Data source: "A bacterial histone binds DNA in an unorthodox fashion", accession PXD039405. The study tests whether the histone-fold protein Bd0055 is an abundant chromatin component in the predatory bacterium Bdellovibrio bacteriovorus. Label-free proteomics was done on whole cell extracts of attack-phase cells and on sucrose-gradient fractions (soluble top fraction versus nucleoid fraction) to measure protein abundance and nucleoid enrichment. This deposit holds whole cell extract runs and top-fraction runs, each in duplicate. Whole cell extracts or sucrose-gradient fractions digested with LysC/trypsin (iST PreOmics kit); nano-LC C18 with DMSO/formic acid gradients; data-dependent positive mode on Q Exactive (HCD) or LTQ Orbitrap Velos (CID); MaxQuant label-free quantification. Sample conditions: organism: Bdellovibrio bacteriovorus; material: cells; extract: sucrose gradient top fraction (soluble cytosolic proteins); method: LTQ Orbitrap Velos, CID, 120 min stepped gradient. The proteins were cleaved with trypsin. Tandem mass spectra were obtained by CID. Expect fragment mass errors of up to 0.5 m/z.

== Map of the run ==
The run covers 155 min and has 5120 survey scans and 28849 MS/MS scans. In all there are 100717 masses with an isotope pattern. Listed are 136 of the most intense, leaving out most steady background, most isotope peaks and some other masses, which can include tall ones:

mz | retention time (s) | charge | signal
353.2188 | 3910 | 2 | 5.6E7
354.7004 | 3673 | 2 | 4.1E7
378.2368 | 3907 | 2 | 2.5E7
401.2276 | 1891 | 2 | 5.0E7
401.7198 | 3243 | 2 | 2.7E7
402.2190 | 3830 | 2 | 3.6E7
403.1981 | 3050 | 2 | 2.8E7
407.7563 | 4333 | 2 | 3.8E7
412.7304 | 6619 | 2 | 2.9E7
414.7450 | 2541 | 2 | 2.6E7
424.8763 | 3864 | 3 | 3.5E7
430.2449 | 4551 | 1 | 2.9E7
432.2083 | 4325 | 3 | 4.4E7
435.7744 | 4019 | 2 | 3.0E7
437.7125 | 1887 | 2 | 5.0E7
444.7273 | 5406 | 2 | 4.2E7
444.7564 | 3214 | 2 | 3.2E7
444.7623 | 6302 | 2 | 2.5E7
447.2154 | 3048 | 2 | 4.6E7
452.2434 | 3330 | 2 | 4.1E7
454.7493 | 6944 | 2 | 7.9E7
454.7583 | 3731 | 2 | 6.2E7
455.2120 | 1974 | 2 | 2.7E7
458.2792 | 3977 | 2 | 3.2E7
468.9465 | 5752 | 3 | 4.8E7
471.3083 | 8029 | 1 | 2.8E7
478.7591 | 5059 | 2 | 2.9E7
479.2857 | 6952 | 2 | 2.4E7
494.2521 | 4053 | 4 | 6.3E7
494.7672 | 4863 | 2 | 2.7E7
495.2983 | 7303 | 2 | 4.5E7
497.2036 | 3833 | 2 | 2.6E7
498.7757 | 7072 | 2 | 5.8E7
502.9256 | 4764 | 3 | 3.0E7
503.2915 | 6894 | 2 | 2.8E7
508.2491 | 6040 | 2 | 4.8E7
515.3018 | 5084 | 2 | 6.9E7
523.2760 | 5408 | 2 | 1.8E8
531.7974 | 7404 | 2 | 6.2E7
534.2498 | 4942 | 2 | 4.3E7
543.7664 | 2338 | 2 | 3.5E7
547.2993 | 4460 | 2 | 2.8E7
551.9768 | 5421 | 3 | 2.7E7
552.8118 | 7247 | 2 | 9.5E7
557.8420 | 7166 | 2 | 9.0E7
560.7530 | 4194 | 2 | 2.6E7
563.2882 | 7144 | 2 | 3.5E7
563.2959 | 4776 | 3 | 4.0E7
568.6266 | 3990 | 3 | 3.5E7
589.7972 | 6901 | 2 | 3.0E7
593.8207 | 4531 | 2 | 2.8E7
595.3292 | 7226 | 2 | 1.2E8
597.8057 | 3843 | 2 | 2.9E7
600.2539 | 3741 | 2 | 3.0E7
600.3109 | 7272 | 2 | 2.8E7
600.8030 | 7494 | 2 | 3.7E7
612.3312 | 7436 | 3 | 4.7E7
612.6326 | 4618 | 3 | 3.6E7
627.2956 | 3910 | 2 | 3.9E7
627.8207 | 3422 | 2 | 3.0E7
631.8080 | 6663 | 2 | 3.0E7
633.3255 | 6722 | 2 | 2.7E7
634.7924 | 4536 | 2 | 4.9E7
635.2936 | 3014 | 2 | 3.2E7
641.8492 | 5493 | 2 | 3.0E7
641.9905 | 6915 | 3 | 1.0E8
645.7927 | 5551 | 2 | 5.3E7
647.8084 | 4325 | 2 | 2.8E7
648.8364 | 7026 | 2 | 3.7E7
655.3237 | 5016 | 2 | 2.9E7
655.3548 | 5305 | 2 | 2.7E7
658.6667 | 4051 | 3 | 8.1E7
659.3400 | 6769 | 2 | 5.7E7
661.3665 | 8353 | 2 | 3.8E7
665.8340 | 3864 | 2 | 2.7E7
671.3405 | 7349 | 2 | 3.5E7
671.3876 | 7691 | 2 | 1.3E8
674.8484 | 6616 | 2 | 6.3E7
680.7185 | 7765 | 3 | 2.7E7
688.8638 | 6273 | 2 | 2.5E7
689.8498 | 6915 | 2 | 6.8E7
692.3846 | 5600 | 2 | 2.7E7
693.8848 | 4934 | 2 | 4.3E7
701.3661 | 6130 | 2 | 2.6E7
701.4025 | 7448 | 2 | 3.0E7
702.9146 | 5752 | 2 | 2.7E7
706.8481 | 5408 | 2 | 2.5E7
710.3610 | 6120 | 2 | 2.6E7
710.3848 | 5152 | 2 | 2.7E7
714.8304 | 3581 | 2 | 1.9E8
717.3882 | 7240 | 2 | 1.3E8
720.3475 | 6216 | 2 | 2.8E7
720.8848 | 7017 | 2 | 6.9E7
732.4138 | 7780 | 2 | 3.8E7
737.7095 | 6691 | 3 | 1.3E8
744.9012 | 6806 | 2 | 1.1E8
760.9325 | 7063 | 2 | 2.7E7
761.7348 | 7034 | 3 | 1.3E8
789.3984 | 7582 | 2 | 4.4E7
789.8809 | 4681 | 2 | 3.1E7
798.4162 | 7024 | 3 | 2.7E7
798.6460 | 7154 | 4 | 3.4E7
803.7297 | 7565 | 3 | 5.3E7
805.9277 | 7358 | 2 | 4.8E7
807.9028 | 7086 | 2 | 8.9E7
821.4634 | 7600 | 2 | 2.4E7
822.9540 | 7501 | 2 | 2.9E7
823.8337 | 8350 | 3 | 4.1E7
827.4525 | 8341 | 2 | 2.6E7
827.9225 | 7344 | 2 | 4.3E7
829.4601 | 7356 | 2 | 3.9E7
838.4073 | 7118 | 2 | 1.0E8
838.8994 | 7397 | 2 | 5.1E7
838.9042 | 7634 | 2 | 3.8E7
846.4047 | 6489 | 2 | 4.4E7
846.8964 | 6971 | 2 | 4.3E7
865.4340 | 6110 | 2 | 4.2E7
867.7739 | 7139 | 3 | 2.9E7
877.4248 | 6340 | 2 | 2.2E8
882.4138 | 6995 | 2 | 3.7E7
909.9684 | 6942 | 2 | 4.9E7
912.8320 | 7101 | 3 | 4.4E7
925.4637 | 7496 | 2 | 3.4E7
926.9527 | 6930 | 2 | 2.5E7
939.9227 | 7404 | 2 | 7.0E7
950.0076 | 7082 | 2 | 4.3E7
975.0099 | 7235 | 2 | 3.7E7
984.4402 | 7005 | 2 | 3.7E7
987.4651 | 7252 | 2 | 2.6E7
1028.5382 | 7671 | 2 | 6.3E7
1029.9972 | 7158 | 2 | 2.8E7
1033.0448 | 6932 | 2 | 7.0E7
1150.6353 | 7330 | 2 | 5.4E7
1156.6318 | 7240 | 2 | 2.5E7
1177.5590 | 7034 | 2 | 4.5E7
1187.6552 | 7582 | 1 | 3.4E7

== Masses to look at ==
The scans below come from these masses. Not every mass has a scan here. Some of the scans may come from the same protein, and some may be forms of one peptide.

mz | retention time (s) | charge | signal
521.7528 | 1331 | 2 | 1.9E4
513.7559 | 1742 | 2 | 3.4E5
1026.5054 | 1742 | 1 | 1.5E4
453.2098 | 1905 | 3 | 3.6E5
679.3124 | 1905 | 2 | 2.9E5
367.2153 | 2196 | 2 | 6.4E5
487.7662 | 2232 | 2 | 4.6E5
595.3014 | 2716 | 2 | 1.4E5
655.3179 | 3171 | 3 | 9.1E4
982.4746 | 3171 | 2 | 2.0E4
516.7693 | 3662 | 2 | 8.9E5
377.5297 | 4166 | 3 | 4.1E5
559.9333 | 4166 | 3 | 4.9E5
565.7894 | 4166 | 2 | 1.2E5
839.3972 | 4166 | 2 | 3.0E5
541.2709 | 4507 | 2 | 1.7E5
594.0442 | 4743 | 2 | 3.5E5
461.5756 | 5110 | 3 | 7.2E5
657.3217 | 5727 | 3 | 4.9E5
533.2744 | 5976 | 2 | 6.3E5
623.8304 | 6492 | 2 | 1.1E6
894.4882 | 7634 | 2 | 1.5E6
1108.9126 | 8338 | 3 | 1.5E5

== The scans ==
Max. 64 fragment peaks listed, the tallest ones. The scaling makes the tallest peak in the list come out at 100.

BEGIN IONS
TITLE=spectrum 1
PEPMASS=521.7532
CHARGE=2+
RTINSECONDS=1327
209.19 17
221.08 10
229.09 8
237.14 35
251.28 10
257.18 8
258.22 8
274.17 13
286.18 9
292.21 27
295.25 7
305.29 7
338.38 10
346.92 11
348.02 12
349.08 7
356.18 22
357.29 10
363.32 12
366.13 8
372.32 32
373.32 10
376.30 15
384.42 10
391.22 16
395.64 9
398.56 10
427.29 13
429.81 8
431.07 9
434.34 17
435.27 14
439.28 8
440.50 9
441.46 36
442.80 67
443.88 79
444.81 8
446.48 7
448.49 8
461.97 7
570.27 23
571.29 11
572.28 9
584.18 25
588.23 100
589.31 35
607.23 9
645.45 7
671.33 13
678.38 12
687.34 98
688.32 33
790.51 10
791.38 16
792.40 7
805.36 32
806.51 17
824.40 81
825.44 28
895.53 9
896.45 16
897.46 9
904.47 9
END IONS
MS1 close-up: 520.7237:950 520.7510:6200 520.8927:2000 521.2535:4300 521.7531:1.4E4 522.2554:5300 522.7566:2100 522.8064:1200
Marked peaks: 372.32 = y3 | 588.23 = y5 | 687.34 = y6 | 824.40 = y7 | 356.18 = b3 | 584.18 = b5 | 671.33 = b6 | 896.45 = b8 | 257.18 = y2-H2O | 570.27 = y5-H2O | 373.32 = y3 M+1 | 589.31 = y5 M+1 | 688.32 = y6 M+1 | 825.44 = y7 M+1 | 897.46 = b8 M+1
Best match: AM[Oxidation]HVESPQK
ID confidence: 99%

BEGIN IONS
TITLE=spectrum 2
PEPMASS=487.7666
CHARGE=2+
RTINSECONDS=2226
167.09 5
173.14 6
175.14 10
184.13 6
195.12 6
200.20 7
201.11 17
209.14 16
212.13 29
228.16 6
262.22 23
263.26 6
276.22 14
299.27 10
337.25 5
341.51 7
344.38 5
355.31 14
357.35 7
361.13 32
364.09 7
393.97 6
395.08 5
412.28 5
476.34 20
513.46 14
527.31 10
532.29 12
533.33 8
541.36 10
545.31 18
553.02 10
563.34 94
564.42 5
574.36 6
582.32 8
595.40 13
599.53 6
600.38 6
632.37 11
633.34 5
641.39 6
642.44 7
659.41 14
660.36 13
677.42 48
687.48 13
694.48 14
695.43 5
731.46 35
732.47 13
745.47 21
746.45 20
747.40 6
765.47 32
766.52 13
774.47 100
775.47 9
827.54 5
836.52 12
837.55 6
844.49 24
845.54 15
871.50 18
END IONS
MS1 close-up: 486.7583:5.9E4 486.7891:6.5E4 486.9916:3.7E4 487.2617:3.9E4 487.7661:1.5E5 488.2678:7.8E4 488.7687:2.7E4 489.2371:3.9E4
Marked peaks: 175.14 = y1 | 276.22 = y2 | 476.34 = y4 | 563.34 = y5 | 677.42 = y6 | 774.47 = y7 | 201.11 = b2 | 412.28 = b4 | 600.38 = b6 | 357.35 = y3-H2O | 545.31 = y5-H2O | 659.41 = y6-H2O | 844.49 = y8-NH3 | 582.32 = b6-H2O | 173.14 = a2 | 564.42 = y5 M+1 | 775.47 = y7 M+1 | 845.54 = y8-NH3 M+1
Best match: LSPNSTVTR
ID confidence: 99%

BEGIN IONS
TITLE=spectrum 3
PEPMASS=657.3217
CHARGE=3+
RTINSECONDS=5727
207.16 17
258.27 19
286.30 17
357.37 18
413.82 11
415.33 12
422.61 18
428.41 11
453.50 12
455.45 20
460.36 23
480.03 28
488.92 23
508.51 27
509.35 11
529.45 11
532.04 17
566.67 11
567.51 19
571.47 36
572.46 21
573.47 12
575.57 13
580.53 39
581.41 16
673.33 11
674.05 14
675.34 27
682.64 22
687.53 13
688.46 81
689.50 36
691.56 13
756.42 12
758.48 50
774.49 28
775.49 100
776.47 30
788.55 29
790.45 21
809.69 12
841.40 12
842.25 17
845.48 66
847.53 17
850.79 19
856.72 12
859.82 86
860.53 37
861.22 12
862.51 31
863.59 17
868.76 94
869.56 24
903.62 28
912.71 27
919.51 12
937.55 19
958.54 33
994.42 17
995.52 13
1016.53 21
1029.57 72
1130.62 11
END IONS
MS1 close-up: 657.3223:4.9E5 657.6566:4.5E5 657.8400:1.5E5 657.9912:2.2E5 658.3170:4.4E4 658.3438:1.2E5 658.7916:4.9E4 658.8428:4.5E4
Marked peaks: 460.36 = y4 | 688.46 = y6 | 775.49 = y7 | 862.51 = y8 | 868.76 = y16++ | 687.53 = b6 | 774.49 = b7 | 937.55 = b8 | 691.56 = b13++ | 912.71 = b17++ | 845.48 = y8-NH3 | 1016.53 = y10-NH3 | 919.51 = b8-H2O | 903.62 = b17-H2O++ | 207.16 = a2 | 488.92 = y9++ or b9-H2O++ | 758.48 = y7-NH3 or y14-H2O++ | 689.50 = y6 M+1 | 776.47 = y7 M+1 | 863.59 = y8 M+1
Best match: SFTTHLSYGNSSVEEALK
ID confidence: 99%

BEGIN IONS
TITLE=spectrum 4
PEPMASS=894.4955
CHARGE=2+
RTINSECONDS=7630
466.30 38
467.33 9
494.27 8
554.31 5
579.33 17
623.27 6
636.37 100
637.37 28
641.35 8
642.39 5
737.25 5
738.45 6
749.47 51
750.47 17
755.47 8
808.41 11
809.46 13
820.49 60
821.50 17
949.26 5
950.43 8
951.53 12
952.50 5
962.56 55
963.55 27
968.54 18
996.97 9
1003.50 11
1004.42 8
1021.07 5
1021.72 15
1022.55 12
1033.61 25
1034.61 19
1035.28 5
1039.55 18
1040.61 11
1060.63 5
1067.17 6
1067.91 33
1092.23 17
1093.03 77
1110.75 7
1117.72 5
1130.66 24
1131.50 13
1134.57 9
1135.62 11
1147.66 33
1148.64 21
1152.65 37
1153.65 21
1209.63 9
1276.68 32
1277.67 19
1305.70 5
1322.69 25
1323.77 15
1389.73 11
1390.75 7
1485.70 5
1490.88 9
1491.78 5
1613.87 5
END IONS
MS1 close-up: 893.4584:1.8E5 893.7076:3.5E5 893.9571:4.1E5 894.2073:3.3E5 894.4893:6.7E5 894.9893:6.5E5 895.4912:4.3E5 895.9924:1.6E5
Marked peaks: 466.30 = y3 | 579.33 = y4 | 636.37 = y5 | 749.47 = y6 | 820.49 = y7 | 962.56 = y9 | 1033.61 = y10 | 1147.66 = y11 | 1276.68 = y12 | 1389.73 = y13 | 1490.88 = y14 | 641.35 = b6 | 755.47 = b7 | 968.54 = b10 | 1039.55 = b11 | 1152.65 = b12 | 1209.63 = b13 | 1322.69 = b14 | 1485.70 = b15 | 1613.87 = b16 | 1130.66 = y11-NH3 | 494.27 = b5-H2O | 623.27 = b6-H2O | 738.45 = b7-NH3 | 808.41 = b8-H2O | 809.46 = b8-NH3 | 950.43 = b10-H2O | 951.53 = b10-NH3 | 1134.57 = b12-H2O | 1135.62 = b12-NH3 | 1305.70 = b14-NH3 | 467.33 = y3 M+1 | 637.37 = y5 M+1 | 750.47 = y6 M+1 | 821.50 = y7 M+1 | 952.50 = b10-NH3 M+1 | 963.55 = y9 M+1 | 1034.61 = y10 M+1 | 1040.61 = b11 M+1 | 1131.50 = y11-NH3 M+1 | 1148.64 = y11 M+1 | 1153.65 = b12 M+1 | 1277.67 = y12 M+1 | 1323.77 = b14 M+1 | 1390.75 = y13 M+1 | 1491.78 = y14 M+1
Best match: SPLTLENAAAALGIYQR
ID confidence: 90%

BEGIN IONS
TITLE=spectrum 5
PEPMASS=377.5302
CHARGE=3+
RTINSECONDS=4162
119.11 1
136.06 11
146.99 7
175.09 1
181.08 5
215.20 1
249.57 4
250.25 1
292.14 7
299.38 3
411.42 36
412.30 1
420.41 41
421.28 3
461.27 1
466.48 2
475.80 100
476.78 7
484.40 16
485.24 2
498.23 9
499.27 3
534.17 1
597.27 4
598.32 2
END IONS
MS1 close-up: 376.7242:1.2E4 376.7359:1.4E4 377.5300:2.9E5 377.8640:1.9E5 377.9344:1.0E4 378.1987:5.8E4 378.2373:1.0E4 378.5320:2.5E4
Marked peaks: 175.09 = y1 | 181.08 = y2++ | 498.23 = y3 | 249.57 = y3++ | 597.27 = y4 | 299.38 = y4++ | 420.41 = y6++ | 484.40 = y7++ | 292.14 = b2 | 411.42 = y6-H2O++ | 136.06 = imm. Y | 499.27 = y3 M+1 | 598.32 = y4 M+1
Best match: YQEIVHWR
ID confidence: 99%

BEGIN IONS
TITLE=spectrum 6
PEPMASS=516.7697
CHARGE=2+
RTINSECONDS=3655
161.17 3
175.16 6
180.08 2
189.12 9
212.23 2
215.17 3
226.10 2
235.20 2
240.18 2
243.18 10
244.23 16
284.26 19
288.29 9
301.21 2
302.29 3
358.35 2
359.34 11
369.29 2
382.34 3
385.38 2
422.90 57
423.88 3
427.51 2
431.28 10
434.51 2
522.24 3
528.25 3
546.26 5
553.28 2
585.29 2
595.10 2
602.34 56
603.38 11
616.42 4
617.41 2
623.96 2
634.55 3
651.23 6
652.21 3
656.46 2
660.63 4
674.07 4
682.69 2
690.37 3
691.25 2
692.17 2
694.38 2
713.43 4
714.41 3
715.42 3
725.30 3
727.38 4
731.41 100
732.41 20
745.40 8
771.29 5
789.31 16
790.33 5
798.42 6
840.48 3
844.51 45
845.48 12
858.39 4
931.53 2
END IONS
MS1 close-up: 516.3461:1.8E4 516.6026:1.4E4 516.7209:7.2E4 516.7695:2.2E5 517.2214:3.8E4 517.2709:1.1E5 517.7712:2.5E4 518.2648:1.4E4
Marked peaks: 175.16 = y1 | 288.29 = y2 | 359.34 = y3 | 244.23 = y4++ | 602.34 = y5 | 731.41 = y6 | 844.51 = y7 | 422.90 = y7++ | 931.53 = y8 | 189.12 = b2 | 302.29 = b3 | 431.28 = b4 | 546.26 = b5 | 745.40 = b7 | 858.39 = b8 | 713.43 = y6-H2O | 284.26 = b3-H2O | 528.25 = b5-H2O | 727.38 = b7-H2O | 840.48 = b8-H2O | 161.17 = a2 | 603.38 = y5 M+1 | 732.41 = y6 M+1 | 845.48 = y7 M+1
Best match: TSIEDQALR
ID confidence: 99%

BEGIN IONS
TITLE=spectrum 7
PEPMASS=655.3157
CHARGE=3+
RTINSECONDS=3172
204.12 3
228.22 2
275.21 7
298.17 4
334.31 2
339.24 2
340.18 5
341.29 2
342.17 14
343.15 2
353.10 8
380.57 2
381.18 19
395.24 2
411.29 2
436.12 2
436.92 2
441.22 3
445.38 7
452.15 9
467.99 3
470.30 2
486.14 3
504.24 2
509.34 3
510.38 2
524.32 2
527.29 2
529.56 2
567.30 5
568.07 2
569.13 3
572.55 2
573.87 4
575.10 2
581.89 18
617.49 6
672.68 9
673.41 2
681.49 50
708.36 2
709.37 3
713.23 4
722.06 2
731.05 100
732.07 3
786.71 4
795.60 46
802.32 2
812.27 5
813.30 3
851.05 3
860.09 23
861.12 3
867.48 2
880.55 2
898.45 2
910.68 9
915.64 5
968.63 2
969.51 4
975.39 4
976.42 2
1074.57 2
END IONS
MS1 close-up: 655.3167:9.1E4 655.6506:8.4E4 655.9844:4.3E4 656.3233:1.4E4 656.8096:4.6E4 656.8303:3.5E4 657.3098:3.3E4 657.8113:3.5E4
Marked peaks: 381.18 = y6++ | 581.89 = y10++ | 617.49 = y11++ | 681.49 = y12++ | 731.05 = y13++ | 795.60 = y14++ | 860.09 = y15++ | 910.68 = y16++ | 802.32 = b8 | 486.14 = b5-H2O | 713.23 = b7-H2O | 672.68 = y12-H2O++ or y12-NH3++
Best match: GSTEEVQASGEQSLRTER
ID confidence: 99%

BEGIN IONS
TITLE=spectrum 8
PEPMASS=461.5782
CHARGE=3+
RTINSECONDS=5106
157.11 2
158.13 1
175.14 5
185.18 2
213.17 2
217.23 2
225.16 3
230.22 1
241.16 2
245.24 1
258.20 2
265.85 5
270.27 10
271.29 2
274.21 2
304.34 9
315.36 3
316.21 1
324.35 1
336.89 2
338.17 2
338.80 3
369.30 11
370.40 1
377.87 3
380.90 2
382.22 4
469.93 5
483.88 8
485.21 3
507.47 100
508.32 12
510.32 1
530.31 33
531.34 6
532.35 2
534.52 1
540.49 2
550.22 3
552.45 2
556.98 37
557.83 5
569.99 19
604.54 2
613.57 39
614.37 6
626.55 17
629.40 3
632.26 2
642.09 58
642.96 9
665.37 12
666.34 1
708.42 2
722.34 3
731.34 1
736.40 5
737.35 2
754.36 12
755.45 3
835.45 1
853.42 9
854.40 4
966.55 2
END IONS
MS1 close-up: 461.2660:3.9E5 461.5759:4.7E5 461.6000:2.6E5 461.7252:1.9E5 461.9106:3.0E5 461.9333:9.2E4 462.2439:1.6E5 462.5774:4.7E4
Marked peaks: 175.14 = y1 | 304.34 = y2 | 530.31 = y4 | 265.85 = y4++ | 629.40 = y5 | 315.36 = y5++ | 569.99 = y10++ | 626.55 = y11++ | 754.36 = b7 | 377.87 = b7++ | 853.42 = b8 | 483.88 = b9++ | 540.49 = b10++ | 157.11 = y1-H2O | 665.37 = b6-H2O | 736.40 = b7-H2O | 274.21 = a3 | 666.34 = b6-H2O M+1 | 737.35 = b7-H2O M+1 | 755.45 = b7 M+1 | 854.40 = b8 M+1
Best match: MLGHDEAVLLER
ID confidence: 99%

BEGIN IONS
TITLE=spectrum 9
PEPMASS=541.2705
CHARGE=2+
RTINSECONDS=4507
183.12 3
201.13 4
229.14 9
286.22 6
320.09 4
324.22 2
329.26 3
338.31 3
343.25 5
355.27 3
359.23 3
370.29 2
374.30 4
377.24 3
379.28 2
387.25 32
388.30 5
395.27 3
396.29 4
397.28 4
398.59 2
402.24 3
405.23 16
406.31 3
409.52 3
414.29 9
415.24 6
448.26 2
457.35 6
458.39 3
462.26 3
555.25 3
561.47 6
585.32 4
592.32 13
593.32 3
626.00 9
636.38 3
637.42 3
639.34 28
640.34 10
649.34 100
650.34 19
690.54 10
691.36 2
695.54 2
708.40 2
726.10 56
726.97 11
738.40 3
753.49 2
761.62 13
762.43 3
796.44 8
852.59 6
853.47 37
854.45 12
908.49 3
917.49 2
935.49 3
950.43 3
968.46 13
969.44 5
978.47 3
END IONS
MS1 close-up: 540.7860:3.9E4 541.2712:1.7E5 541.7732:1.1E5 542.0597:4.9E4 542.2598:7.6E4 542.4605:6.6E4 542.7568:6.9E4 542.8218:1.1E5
Marked peaks: 374.30 = y3 | 592.32 = y5 | 649.34 = y6 | 796.44 = y7 | 853.47 = y8 | 968.46 = y9 | 229.14 = b2 | 286.22 = b3 | 708.40 = b7 | 935.49 = b9 | 950.43 = y9-H2O | 917.49 = b9-H2O | 201.13 = a2 | 405.23 = a4 | 462.26 = a5 | 593.32 = y5 M+1 | 650.34 = y6 M+1 | 854.45 = y8 M+1 | 969.44 = y9 M+1
Best match: IDGFGAM[Oxidation]NLK
ID confidence: 99%

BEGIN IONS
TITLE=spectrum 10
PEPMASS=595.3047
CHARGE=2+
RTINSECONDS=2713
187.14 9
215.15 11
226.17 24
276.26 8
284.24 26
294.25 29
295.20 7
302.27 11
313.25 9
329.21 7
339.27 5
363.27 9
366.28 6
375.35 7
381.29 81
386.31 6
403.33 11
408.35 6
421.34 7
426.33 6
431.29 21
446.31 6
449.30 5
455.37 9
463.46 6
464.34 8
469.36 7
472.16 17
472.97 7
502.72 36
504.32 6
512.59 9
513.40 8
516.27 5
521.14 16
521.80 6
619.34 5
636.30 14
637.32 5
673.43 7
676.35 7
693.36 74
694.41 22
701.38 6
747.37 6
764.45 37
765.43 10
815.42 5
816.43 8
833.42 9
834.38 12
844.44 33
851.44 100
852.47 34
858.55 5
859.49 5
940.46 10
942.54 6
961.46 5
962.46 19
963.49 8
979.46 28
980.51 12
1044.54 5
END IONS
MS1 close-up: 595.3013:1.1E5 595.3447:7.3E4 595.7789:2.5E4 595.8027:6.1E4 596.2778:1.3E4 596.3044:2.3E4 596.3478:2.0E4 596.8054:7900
Marked peaks: 375.35 = y3 | 636.30 = y5 | 693.36 = y6 | 764.45 = y7 | 851.44 = y8 | 979.46 = y9 | 339.27 = b3 | 701.38 = b7 | 815.42 = b8 | 472.16 = y4-NH3 | 619.34 = y5-NH3 | 676.35 = y6-NH3 | 747.37 = y7-NH3 | 833.42 = y8-H2O | 834.38 = y8-NH3 | 961.46 = y9-H2O | 962.46 = y9-NH3 | 408.35 = b4-H2O | 469.36 = a5 | 673.43 = a7 | 472.97 = y4-NH3 M+1 | 637.32 = y5 M+1 | 694.41 = y6 M+1 | 765.43 = y7 M+1 | 852.47 = y8 M+1 | 963.49 = y9-NH3 M+1 | 980.51 = y9 M+1
Best match: LPQSAGFNNNK
ID confidence: 99%

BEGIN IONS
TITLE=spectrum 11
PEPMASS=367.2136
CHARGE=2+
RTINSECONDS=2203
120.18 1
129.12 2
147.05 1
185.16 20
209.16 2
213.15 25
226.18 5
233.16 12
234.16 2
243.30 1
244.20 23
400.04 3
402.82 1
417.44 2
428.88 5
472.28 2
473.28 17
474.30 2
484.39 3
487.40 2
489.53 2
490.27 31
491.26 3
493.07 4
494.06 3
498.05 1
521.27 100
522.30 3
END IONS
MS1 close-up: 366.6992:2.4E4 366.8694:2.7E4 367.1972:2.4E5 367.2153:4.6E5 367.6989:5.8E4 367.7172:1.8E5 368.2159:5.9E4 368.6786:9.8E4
Marked peaks: none
Best match: unidentified

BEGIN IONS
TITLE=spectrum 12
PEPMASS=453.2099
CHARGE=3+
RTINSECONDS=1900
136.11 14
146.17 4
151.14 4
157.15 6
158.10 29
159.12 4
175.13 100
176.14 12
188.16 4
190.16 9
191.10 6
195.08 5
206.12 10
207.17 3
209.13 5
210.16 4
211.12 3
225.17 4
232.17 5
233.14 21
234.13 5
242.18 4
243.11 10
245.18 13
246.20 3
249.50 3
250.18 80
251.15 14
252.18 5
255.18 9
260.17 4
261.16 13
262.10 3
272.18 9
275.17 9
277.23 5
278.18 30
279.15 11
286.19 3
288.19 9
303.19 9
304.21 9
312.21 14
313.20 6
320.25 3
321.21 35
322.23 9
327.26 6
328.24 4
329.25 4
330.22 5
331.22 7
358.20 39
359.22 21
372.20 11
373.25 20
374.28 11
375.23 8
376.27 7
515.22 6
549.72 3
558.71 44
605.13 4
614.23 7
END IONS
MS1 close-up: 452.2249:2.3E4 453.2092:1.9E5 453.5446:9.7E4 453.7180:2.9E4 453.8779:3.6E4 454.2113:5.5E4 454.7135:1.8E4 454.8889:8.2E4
Marked peaks: 372.20 = y6++ | 558.71 = y11++ | 242.18 = b2 | 312.21 = b3-NH3
Best match: LQSGGDGHDIAC[Carbamidomethyl]K
ID confidence: 90%

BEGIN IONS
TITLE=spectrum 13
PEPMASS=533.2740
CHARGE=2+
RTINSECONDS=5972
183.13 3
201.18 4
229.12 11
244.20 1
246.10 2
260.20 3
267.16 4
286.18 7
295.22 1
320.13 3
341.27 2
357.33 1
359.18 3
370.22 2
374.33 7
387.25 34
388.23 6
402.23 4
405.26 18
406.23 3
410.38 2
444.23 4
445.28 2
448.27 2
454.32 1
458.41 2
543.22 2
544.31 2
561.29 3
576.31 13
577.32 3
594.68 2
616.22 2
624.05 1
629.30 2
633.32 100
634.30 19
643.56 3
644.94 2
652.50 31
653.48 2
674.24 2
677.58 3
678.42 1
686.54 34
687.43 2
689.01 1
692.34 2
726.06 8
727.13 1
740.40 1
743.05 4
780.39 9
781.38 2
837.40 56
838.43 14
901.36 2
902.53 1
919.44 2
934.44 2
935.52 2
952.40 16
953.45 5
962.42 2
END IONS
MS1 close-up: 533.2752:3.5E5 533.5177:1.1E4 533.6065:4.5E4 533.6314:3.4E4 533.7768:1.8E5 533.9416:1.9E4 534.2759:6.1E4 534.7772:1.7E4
Relative to scan 9, this peptide measures about 15.99 Da lighter. The peaks in common include that scan's b2, b3 and y3. Shifted by that mass: scan 9's b7 to 692.34, y5 to 576.31, y6 to 633.32, y7 to 780.39, y8 to 837.40.
Marked peaks: 260.20 = y2 | 374.33 = y3 | 576.31 = y5 | 633.32 = y6 | 780.39 = y7 | 837.40 = y8 | 952.40 = y9 | 229.12 = b2 | 286.18 = b3 | 561.29 = b6 | 692.34 = b7 | 934.44 = y9-H2O | 543.22 = b6-H2O | 201.18 = a2 | 405.26 = a4 | 577.32 = y5 M+1 | 634.30 = y6 M+1 | 781.38 = y7 M+1 | 838.43 = y8 M+1 | 953.45 = y9 M+1
Best match: IDGFGAMNLK
ID confidence: 99%

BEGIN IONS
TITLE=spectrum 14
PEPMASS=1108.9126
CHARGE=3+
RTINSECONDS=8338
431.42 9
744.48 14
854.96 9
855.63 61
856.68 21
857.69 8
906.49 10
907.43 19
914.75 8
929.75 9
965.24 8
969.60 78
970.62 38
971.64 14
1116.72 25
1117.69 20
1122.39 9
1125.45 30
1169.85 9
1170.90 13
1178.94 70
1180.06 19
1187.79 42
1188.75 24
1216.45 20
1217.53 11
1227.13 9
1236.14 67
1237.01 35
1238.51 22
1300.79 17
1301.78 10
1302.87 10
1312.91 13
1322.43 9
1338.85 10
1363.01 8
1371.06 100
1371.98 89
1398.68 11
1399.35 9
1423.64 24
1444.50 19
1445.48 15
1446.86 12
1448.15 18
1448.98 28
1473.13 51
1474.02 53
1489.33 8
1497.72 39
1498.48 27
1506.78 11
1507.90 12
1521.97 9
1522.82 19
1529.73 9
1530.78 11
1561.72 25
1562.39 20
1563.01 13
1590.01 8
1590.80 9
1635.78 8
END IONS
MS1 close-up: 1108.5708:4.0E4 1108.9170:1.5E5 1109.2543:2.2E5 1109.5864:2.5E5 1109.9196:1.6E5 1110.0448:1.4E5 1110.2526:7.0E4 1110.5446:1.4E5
Marked peaks: 431.42 = y5 | 855.63 = y9 | 969.60 = y10 | 1116.72 = y11 | 1187.79 = y12 | 1300.79 = y13 | 929.75 = b9 | 1178.94 = b22++ | 1398.68 = b26++ | 1448.15 = b27++ | 1497.72 = b28++ | 1561.72 = b30++ | 1169.85 = b22-H2O++ or y12-H2O | 856.68 = y9 M+1 | 970.62 = y10 M+1 | 1117.69 = y11 M+1 | 1188.75 = y12 M+1 | 1301.78 = y13 M+1
Best match: KVGFDVIGLSSEYAVAEQMLAFNPDLVVGAGK
ID confidence: 90%

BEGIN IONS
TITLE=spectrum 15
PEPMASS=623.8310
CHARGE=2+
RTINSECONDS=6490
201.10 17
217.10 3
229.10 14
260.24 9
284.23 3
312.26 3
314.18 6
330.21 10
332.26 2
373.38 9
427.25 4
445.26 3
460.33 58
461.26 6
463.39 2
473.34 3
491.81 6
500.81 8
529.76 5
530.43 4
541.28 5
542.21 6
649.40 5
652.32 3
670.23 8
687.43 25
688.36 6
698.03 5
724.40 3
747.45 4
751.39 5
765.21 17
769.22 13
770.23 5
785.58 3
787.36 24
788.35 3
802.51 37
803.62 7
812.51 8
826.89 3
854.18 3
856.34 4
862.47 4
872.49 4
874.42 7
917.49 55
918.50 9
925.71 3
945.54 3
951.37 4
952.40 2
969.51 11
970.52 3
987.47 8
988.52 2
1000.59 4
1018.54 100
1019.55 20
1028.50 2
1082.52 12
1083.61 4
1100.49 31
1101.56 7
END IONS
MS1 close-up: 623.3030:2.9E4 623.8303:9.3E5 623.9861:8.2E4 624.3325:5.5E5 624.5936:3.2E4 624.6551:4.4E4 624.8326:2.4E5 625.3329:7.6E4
Marked peaks: 260.24 = y2 | 373.38 = y3 | 460.33 = y4 | 687.43 = y6 | 802.51 = y7 | 917.49 = y8 | 1018.54 = y9 | 229.10 = b2 | 330.21 = b3 | 445.26 = b4 | 787.36 = b7 | 874.42 = b8 | 987.47 = b9 | 1100.49 = b10 | 541.28 = y5-H2O | 1000.59 = y9-H2O | 312.26 = b3-H2O | 427.25 = b4-H2O | 542.21 = b5-H2O | 670.23 = b6-H2O | 769.22 = b7-H2O | 856.34 = b8-H2O | 969.51 = b9-H2O | 1082.52 = b10-H2O | 201.10 = a2 | 461.26 = y4 M+1 | 770.23 = b7-H2O M+1 | 788.35 = b7 M+1 | 803.62 = y7 M+1 | 918.50 = y8 M+1 | 988.52 = b9 M+1 | 1019.55 = y9 M+1 | 1101.56 = b10 M+1
Best match: DLTDDQVSLIK
ID confidence: 99%

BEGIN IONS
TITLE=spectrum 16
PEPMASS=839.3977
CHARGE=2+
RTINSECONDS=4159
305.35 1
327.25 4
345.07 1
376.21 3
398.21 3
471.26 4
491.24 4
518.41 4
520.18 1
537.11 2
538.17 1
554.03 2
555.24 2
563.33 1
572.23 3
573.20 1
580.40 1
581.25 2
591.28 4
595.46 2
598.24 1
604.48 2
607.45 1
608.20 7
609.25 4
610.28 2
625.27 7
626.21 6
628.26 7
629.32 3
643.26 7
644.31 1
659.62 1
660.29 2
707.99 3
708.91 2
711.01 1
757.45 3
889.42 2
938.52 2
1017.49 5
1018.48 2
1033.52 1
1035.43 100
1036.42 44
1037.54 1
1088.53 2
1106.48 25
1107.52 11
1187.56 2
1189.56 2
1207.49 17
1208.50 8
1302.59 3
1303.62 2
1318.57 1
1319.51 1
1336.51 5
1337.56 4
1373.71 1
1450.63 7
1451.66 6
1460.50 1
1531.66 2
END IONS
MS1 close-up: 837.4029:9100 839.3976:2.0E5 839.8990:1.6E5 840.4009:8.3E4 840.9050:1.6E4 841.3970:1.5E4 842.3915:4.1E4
Marked peaks: 376.21 = y4 | 491.24 = y5 | 628.26 = y6 | 1035.43 = y9 | 518.41 = y9++ | 1106.48 = y10 | 1207.49 = y11 | 1336.51 = y12 | 1450.63 = y13 | 471.26 = b4 | 572.23 = b5 | 643.26 = b6 | 1187.56 = b10 | 1302.59 = b11 | 1531.66 = b14 | 1017.49 = y9-H2O | 625.27 = b6-H2O | 629.32 = y6 M+1 | 644.31 = b6 M+1 | 1036.42 = y9 M+1 | 1107.52 = y10 M+1 | 1208.50 = y11 M+1 | 1303.62 = b11 M+1 | 1337.56 = y12 M+1 | 1451.66 = y13 M+1
Best match: NINETAPYFHDASAK
ID confidence: 99%

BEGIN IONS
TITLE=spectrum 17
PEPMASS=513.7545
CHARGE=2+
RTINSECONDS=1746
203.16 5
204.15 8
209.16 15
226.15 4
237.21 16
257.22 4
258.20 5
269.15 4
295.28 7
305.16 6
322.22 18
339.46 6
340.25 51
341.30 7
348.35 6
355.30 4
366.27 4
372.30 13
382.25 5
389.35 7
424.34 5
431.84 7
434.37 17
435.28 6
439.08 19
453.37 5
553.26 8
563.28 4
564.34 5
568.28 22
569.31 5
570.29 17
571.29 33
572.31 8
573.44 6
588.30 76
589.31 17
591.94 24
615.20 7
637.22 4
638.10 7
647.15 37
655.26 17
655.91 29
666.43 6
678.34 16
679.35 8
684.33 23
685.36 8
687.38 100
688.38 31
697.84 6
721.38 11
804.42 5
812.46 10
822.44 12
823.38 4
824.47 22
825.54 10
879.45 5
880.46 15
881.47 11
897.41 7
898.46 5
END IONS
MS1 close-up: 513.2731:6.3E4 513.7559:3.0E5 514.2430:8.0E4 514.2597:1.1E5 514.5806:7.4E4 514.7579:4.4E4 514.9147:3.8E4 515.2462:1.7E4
Compared with scan 1, this peptide measures about 16.00 Da lighter. Shared peaks include that scan's y3, y5, y6 and y7. Moved by the same mass: scan 1's b3 to 340.25, b5 to 568.28, b6 to 655.26, b8 to 880.46.
Marked peaks: 372.30 = y3 | 588.30 = y5 | 687.38 = y6 | 824.47 = y7 | 203.16 = b2 | 340.25 = b3 | 568.28 = b5 | 655.26 = b6 | 880.46 = b8 | 257.22 = y2-H2O | 258.20 = y2-NH3 | 355.30 = y3-NH3 | 570.29 = y5-H2O | 571.29 = y5-NH3 | 322.22 = b3-H2O | 637.22 = b6-H2O | 569.31 = b5 M+1 | 572.31 = y5-NH3 M+1 | 589.31 = y5 M+1 | 688.38 = y6 M+1 | 825.54 = y7 M+1 | 881.47 = b8 M+1
Best match: AMHVESPQK
ID confidence: 99%

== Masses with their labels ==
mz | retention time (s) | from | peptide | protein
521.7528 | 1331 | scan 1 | AM[Oxidation]HVESPQK | Protein containing CheY-like receiver (Q6MKD1)
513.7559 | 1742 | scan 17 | AMHVESPQK | Protein containing CheY-like receiver (Q6MKD1)
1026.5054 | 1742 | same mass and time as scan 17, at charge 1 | AMHVESPQK | Protein containing CheY-like receiver (Q6MKD1)
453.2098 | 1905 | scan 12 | LQSGGDGHDIAC[Carbamidomethyl]K | phnA
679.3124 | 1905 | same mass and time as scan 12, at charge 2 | LQSGGDGHDIAC[Carbamidomethyl]K | phnA
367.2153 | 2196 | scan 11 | unknown | -
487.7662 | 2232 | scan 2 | LSPNSTVTR | Protein containing CheY-like receiver (Q6MKD1)
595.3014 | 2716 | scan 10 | LPQSAGFNNNK | ccpA
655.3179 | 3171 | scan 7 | GSTEEVQASGEQSLRTER | Protein containing CheY-like receiver (Q6MKD1)
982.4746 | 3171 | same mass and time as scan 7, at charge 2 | GSTEEVQASGEQSLRTER | Protein containing CheY-like receiver (Q6MKD1)
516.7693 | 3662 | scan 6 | TSIEDQALR | ccpA
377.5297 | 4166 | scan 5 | YQEIVHWR | ccpA
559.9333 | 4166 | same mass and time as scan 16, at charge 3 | NINETAPYFHDASAK | ccpA
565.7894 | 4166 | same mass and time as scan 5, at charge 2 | YQEIVHWR | ccpA
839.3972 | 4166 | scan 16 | NINETAPYFHDASAK | ccpA
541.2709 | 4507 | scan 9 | IDGFGAM[Oxidation]NLK | phnA
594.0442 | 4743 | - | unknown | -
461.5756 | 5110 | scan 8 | MLGHDEAVLLER | Protein containing CheY-like receiver (Q6MKD1)
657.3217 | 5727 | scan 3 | SFTTHLSYGNSSVEEALK | ccpA
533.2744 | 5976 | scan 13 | IDGFGAMNLK | phnA
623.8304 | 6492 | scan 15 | DLTDDQVSLIK | ccpA
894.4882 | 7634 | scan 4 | SPLTLENAAAALGIYQR | ccpA
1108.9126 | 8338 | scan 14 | KVGFDVIGLSSEYAVAEQMLAFNPDLVVGAGK | Protein containing CheY-like receiver (Q6MKD1)

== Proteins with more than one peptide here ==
- Scans 1, 2, 7, 8, 14 and 17: 5 peptides of Protein containing CheY-like receiver (Bd2469, Q6MKD1). These scans cover residues 23-54, 117-128, 132-140, 162-179 and 296-304 of its 340 residues.
- Scans 3, 4, 5, 6, 10, 15 and 16: 7 peptides of CcpA protein (ccpA, Q6MPF1). These scans cover residues 103-113, 126-133, 137-163, 183-199, 290-304 and 321-331 of its 362 residues.
- Scans 9, 12 and 13: 2 peptides of Alkylphosphonate utilization operon protein (phnA, Q6MJW4). These scans cover residues 89-111 of its 118 residues.